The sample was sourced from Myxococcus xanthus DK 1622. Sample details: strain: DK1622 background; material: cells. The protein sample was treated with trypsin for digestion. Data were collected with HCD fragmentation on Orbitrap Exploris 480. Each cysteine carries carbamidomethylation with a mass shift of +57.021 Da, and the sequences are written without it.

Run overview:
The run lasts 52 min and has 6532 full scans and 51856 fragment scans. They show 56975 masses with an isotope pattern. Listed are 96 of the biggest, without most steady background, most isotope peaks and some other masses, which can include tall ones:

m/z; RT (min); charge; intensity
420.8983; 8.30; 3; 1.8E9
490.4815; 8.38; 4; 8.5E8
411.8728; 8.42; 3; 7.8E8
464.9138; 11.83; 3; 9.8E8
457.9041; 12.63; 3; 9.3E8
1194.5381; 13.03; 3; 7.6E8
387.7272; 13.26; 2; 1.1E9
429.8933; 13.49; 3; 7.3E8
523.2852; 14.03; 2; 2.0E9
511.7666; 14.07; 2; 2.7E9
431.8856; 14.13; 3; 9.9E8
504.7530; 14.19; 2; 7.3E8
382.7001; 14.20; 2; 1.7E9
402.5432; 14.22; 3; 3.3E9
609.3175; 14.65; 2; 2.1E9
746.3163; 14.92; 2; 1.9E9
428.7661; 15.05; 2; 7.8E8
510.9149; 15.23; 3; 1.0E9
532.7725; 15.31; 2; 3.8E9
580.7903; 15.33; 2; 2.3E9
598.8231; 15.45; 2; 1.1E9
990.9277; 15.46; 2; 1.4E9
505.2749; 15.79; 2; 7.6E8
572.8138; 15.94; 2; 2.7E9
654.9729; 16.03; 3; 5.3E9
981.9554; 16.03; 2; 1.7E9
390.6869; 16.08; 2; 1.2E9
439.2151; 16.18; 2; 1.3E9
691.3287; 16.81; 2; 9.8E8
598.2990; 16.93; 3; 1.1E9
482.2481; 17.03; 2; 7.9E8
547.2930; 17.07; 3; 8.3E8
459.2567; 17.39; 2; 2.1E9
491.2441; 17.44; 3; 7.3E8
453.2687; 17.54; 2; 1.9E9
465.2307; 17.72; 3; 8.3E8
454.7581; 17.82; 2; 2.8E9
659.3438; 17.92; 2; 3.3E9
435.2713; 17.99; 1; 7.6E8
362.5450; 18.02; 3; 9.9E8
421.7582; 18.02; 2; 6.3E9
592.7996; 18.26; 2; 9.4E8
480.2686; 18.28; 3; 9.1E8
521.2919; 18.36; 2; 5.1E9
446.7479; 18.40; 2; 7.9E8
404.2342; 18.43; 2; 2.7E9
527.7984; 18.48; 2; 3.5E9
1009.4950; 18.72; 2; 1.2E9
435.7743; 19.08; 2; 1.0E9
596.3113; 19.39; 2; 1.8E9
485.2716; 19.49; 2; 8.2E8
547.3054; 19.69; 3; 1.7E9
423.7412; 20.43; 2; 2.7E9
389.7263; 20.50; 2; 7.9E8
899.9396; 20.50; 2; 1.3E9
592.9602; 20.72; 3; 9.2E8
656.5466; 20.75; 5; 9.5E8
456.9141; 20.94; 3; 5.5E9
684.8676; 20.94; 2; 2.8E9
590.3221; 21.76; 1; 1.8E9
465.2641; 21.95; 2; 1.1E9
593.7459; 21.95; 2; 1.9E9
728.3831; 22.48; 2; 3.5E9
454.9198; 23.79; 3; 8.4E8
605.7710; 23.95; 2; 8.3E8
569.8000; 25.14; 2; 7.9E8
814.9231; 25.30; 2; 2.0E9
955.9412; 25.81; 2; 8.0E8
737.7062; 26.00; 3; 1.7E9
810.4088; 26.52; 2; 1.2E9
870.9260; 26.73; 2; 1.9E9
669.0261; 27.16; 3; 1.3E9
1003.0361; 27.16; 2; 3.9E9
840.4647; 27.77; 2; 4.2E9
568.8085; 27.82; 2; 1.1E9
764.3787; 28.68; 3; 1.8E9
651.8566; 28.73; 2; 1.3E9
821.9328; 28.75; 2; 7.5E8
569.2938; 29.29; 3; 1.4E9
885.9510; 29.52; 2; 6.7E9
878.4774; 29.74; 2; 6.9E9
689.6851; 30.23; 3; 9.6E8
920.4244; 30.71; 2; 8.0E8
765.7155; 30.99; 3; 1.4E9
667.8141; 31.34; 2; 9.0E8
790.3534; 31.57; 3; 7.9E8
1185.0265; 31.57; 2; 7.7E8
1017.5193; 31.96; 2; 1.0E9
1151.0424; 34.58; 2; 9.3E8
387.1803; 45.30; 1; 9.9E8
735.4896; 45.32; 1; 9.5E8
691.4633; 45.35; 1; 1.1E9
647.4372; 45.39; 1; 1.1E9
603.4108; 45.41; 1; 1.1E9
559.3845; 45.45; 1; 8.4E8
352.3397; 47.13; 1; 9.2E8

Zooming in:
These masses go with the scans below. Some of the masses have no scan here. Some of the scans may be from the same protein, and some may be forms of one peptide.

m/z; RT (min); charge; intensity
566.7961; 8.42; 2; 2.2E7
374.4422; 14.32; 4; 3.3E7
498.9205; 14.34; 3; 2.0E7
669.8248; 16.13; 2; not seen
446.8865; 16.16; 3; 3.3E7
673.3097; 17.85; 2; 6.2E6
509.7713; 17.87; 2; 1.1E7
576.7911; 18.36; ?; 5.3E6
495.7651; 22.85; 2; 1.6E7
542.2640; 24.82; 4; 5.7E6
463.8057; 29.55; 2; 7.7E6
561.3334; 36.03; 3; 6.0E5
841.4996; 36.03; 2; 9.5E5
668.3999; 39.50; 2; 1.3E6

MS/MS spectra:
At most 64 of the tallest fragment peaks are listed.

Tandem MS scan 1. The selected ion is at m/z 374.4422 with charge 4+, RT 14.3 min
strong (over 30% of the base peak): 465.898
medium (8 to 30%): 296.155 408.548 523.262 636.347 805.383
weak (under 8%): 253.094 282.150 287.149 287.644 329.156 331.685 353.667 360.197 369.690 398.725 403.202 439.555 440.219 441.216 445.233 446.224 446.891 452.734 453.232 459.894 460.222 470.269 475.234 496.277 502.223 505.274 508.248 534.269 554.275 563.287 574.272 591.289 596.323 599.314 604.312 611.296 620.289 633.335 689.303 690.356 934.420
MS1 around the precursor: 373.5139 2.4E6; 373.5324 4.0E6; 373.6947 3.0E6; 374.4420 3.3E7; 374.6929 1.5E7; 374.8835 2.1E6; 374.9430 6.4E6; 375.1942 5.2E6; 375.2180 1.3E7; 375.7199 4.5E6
Interpretation: VGDRYVVDEMRR
Est. probability: 99%
Other candidates: none
Peaks accounted for:
- 296.155: y4++
- 353.667: y5++ +D
- 403.202: y6++ +V
- 534.269: y8++ +YV
- 408.548: y9+++ +R
- 446.891: y10+++ +D
- 465.898: y11+++ +G
- 591.289: b5
- 690.356: b6 +V
- 452.734: b8++ +VD
- 445.233: y3-NH3
- 287.149: y4-H2O++
- 287.644: y4-NH3++
- 689.303: y5-NH3
- 508.248: b9-H2O++
- 329.156: internal GDR

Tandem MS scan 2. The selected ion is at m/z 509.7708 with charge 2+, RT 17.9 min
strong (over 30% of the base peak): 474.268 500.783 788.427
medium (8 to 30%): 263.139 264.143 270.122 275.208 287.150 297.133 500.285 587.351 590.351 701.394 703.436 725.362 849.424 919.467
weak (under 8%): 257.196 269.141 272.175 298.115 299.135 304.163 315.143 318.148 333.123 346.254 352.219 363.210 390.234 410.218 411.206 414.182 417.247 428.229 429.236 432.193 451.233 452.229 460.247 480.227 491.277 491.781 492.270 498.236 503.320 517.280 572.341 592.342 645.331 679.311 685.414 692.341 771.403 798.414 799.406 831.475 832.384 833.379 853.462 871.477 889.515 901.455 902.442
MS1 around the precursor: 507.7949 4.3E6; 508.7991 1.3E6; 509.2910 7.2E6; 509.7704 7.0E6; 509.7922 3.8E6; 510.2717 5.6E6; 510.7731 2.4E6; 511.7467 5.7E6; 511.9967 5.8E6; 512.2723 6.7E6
Interpretation: VMSNIGLER
Est. probability: 99%
Other candidates: none
Peaks accounted for:
- 304.163: y2 +ER
- 417.247: y3 +L
- 474.268: y4 +G
- 587.351: y5 +I
- 701.394: y6 +N
- 788.427: y7 +S
- 919.467: y8 +M
- 318.148: b3 +VMS
- 432.193: b4 +N
- 771.403: y7-NH3
- 901.455: y8-H2O
- 902.442: y8-NH3
- 451.233: y8-H2O++
- 414.182: b4-H2O
- 333.123: internal MSN

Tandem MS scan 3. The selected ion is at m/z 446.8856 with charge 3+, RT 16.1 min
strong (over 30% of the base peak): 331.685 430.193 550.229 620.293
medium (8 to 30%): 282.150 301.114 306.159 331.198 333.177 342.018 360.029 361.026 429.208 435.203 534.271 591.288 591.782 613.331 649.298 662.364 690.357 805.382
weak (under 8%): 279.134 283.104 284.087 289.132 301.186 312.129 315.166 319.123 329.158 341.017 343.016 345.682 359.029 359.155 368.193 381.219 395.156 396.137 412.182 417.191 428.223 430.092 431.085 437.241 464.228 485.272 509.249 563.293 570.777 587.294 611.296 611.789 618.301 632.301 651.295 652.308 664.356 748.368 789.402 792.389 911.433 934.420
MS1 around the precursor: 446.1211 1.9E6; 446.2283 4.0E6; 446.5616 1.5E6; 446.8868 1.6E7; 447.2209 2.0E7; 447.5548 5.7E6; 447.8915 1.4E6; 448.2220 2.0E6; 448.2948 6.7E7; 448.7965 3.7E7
Interpretation: VGDRYVVDEMR
Est. probability: 99%
Other candidates: none
Peaks accounted for:
- 306.159: y2 +MR
- 435.203: y3 +E
- 550.229: y4 +D
- 649.298: y5 +V
- 748.368: y6 +V
- 911.433: y7 +Y
- 534.271: y8++ +R
- 591.782: y9++ +D
- 620.293: y10++ +G
- 428.223: b4
- 591.288: b5 +Y
- 690.357: b6 +V
- 345.682: b6++
- 289.132: y2-NH3
- 417.191: y3-H2O
- 563.293: a5
- 662.364: a6
- 329.158: internal GDR

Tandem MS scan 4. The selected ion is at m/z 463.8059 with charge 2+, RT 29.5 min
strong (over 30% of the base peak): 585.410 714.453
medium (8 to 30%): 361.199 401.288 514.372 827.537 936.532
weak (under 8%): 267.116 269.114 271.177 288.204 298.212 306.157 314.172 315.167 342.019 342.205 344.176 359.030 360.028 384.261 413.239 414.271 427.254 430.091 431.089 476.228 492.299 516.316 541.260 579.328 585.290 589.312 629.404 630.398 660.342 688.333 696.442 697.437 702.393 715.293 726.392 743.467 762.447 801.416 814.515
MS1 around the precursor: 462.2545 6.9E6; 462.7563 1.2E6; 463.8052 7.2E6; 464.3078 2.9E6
Interpretation: VLEALLLR
Est. probability: 99%
Other candidates: none
Peaks accounted for:
- 288.204: y2 +LR
- 401.288: y3 +L
- 514.372: y4 +L
- 585.410: y5 +A
- 714.453: y6 +E
- 827.537: y7 +L
- 414.271: y7++
- 342.205: b3 +VLE
- 413.239: b4 +A
- 271.177: y2-NH3
- 384.261: y3-NH3
- 696.442: y6-H2O
- 298.212: internal ALL
- 314.172: internal LEA
- 427.254: internal LEAL
Probable co-eluting peptide: KGEPEFLLDWR, charge 3, m/z 463.91; its peaks: b3 315.167, y2 361.199, y3 476.228, b5 541.260, y4 589.312, b6 688.333, y5 702.393, b7 801.416

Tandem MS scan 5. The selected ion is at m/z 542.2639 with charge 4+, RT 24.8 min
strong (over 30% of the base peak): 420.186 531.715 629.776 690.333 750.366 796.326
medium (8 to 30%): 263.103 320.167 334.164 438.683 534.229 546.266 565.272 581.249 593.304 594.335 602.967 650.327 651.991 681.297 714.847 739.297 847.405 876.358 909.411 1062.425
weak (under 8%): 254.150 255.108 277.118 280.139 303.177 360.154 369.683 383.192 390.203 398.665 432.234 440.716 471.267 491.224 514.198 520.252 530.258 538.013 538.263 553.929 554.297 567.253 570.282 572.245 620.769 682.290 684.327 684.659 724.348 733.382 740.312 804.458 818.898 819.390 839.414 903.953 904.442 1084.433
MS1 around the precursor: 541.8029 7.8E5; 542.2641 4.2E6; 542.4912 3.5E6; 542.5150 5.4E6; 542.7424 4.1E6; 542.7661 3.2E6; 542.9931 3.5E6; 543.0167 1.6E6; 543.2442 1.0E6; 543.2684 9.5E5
Interpretation: PDFLGHAENPLREEEWAR
Est. probability: 99%
Other candidates: none
Peaks accounted for:
- 432.234: y3 +WAR
- 593.304: y9++
- 650.327: y10++ +N
- 714.847: y11++ +E
- 750.366: y12++ +A
- 818.898: y13++ +H
- 546.266: y13+++
- 847.405: y14++ +G
- 565.272: y14+++
- 903.953: y15++ +L
- 602.967: y15+++
- 651.991: y16+++ +F
- 360.154: b3 +PDF
- 530.258: b5 +LG
- 334.164: b6++ +H
- 369.683: b7++ +A
- 491.224: b9++ +EN
- 538.013: parent-NH3++++
- 538.263: parent-NH3++++ iso1

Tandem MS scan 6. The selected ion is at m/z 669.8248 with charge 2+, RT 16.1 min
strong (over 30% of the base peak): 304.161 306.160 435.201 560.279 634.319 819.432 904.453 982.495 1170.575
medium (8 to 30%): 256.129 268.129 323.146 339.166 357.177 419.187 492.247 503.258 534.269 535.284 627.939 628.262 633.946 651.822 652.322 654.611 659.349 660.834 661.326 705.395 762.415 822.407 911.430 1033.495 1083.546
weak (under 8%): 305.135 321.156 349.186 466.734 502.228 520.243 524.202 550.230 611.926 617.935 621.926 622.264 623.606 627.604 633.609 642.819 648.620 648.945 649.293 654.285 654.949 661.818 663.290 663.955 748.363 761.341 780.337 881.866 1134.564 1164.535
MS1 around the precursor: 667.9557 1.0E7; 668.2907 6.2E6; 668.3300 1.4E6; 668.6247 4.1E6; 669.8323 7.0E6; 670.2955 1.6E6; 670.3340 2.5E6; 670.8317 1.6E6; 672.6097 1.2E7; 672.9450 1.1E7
Same neutral mass as scan 3, at another charge and at about the same time. The peaks in common include that scan's y2, y3, y4, y5, y6, y7 and y8++.
Interpretation: VGDRYVVDEMR
Est. probability: 99%
Other candidates: none
Peaks accounted for:
- 306.160: y2 +MR
- 435.201: y3 +E
- 550.230: y4 +D
- 649.293: y5 +V
- 748.363: y6 +V
- 911.430: y7 +Y
- 534.269: y8++ +R
- 904.453: b8
- 1033.495: b9 +E
- 1164.535: b10 +M

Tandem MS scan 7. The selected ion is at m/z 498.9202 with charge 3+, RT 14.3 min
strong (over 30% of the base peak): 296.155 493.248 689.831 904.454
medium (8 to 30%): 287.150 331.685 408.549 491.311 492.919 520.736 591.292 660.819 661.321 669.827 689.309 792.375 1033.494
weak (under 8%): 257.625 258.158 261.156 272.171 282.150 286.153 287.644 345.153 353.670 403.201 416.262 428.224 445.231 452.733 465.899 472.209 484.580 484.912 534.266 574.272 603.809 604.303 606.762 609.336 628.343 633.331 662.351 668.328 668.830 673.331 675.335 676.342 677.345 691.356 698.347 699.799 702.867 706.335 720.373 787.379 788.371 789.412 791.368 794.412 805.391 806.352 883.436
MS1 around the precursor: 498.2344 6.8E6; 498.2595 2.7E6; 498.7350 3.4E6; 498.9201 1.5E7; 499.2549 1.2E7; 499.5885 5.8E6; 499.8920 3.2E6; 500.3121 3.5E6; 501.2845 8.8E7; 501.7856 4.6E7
Same neutral mass as scan 1, at another charge and at about the same time. The peaks in common include scan 1's b5, b8++, y4++, y5++, y6++, y8++, y9+++ and y11+++.
Interpretation: VGDRYVVDEMRR
Est. probability: 99%
Other candidates: none
Peaks accounted for:
- 296.155: y4++
- 706.335: y5 +D
- 353.670: y5++
- 805.391: y6 +V
- 403.201: y6++
- 534.266: y8++ +YV
- 408.549: y9+++ +R
- 669.827: y10++ +D
- 698.347: y11++ +G
- 465.899: y11+++
- 428.224: b4
- 591.292: b5 +Y
- 789.412: b7 +VV
- 904.454: b8 +D
- 452.733: b8++
- 1033.494: b9 +E
- 660.819: b11++ +MR
- 445.231: y3-NH3
- 287.150: y4-H2O++
- 287.644: y4-NH3++
- 689.309: y5-NH3
- 345.153: y5-NH3++
- 787.379: y6-H2O
- 788.371: y6-NH3
- 603.809: y9-NH3++
- 661.321: y10-NH3++
- 689.831: y11-NH3++
- 574.272: b5-NH3
- 673.331: b6-NH3
- 492.919: parent-H2O+++
- 493.248: parent-NH3+++

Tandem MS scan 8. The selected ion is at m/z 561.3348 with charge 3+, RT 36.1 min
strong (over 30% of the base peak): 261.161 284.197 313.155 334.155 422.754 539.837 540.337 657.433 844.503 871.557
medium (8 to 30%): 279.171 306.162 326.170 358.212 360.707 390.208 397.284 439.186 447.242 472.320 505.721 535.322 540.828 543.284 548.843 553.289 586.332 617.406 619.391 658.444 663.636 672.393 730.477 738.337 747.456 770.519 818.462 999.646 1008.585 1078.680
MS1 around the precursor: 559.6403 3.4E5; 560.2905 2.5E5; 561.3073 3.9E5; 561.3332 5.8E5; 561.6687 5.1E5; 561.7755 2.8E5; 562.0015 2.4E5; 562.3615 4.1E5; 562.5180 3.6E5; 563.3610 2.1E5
Interpretation: IFEPVPQTLVNVVVK
Est. probability: 90%
Other candidates: none
Peaks accounted for:
- 657.433: y6
- 770.519: y7 +L
- 871.557: y8 +T
- 548.843: y10++ +PQ
- 261.161: b2 +IF
- 390.208: b3 +E
- 586.332: b5 +PV
- 1078.680: y10-H2O
- 539.837: y10-H2O++
- 540.337: y10-NH3++
- 326.170: internal EPV

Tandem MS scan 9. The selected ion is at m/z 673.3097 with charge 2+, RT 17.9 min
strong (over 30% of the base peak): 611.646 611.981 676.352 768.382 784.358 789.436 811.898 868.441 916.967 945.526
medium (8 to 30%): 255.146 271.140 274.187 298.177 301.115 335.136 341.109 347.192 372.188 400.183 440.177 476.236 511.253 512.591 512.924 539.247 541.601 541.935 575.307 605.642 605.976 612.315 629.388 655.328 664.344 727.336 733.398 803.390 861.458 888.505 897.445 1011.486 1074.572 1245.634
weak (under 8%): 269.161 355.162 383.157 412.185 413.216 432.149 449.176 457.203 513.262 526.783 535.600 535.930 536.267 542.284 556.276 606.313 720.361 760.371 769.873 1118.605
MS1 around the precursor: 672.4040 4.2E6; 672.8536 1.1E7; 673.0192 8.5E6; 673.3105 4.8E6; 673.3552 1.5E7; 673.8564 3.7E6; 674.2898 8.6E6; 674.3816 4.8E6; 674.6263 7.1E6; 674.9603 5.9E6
Interpretation: NGYNLGGEQSGHL
Est. probability: 90%
Other candidates: none
Peaks accounted for:
- 269.161: y2 +HL
- 413.216: y4 +SG
- 727.336: y7 +GEQ
- 784.358: y8 +G
- 897.445: y9 +L
- 1011.486: y10 +N
- 335.136: b3 +NGY
- 449.176: b4 +N
- 355.162: y7-H2O++
- 432.149: b4-NH3

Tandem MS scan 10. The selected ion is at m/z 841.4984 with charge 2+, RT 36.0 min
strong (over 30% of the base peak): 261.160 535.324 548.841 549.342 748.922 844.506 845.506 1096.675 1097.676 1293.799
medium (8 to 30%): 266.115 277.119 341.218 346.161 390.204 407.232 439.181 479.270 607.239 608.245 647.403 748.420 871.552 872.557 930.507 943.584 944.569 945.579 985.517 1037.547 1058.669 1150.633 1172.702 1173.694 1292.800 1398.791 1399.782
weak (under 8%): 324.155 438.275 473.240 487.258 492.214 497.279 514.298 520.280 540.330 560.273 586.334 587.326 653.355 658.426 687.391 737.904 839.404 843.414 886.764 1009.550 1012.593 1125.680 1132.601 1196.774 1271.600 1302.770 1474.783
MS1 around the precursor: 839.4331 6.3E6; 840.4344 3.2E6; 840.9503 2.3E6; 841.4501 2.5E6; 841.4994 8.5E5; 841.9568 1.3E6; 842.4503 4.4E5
The same neutral mass as scan 8, in a different charge state and at about the same time. Shared peaks include that scan's b2, b3 and y10++.
Interpretation: IFEPVPQTLVNVVVK
Est. probability: 65%
Other candidates: none
Peaks accounted for:
- 1096.675: y10
- 548.841: y10++
- 1292.800: y12 +PV
- 261.160: b2 +IF
- 390.204: b3 +E
- 487.258: b4 +P
- 540.330: y10-NH3++

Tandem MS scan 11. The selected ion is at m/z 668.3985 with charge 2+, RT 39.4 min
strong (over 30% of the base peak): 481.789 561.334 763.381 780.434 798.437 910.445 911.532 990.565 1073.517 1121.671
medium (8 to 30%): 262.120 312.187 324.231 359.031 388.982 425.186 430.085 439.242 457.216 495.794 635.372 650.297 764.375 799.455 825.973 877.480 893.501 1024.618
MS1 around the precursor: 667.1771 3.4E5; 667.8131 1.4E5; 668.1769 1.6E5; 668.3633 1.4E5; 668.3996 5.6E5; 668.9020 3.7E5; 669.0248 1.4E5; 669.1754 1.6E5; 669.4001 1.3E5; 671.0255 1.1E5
Interpretation: TIPIIYKDFLL
Est. probability: 99%
Other candidates: none
Peaks accounted for:
- 635.372: y5
- 798.437: y6 +Y
- 911.532: y7 +I
- 1024.618: y8 +I
- 1121.671: y9 +P
- 561.334: y9++
- 312.187: b3 +TIP
- 780.434: y6-H2O
- 893.501: y7-H2O

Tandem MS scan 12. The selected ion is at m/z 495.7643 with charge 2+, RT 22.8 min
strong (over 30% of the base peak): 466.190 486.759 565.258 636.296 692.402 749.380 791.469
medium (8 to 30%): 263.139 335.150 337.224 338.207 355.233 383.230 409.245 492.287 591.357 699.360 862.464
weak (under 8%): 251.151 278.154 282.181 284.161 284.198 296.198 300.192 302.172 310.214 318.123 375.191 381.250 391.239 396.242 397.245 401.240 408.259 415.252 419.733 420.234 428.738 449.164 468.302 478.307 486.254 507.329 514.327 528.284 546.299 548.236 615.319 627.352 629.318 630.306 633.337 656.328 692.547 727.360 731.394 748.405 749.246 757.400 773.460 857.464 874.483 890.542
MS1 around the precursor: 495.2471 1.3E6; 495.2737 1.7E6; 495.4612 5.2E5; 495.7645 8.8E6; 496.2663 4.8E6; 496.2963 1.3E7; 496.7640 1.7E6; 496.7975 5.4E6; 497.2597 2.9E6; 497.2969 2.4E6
Interpretation: QLLAVMCR
Est. probability: 99%
Other candidates: none
Peaks accounted for:
- 335.150: y2 +CR
- 466.190: y3 +M
- 565.258: y4 +V
- 636.296: y5 +A
- 749.380: y6 +L
- 375.191: y6++
- 862.464: y7 +L
- 355.233: b3 +QLL
- 318.123: y2-NH3
- 449.164: y3-NH3
- 548.236: y4-NH3
- 337.224: b3-H2O
- 338.207: b3-NH3
- 408.259: b4-H2O
- 409.245: b4-NH3
- 507.329: b5-H2O
- 486.759: parent-H2O++
- 284.198: internal LAV

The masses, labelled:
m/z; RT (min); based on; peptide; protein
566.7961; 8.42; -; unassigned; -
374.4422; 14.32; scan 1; VGDRYVVDEMRR; glmM
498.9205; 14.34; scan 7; VGDRYVVDEMRR; glmM
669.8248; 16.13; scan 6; VGDRYVVDEMR; glmM
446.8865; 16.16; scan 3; VGDRYVVDEMR; glmM
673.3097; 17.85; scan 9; NGYNLGGEQSGHL; glmM
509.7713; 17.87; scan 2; VMSNIGLER; glmM
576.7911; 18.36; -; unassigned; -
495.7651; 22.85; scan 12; QLLAVMCR; glmM
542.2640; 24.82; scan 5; PDFLGHAENPLREEEWAR; encA
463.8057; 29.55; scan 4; VLEALLLR; encA
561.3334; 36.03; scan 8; IFEPVPQTLVNVVVK; glmM
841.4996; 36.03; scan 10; IFEPVPQTLVNVVVK (uncertain); glmM, if the peptide is right
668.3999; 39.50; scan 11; TIPIIYKDFLL; encA

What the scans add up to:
- Scans 1, 2, 3, 6, 7, 8, 9 and 12: 6 peptides of Phosphoglucosamine mutase (glmM, Q1D498). These scans cover residues 295-303, 317-341, 358-365 and 376-390 of its 458 residues. Scan 10 may belong here too.
- Scans 4, 5 and 11: 3 peptides of Type 1 encapsulin shell protein EncA (encA, Q1D6H4). These scans cover residues 2-19, 84-94 and 261-268 of its 287 residues.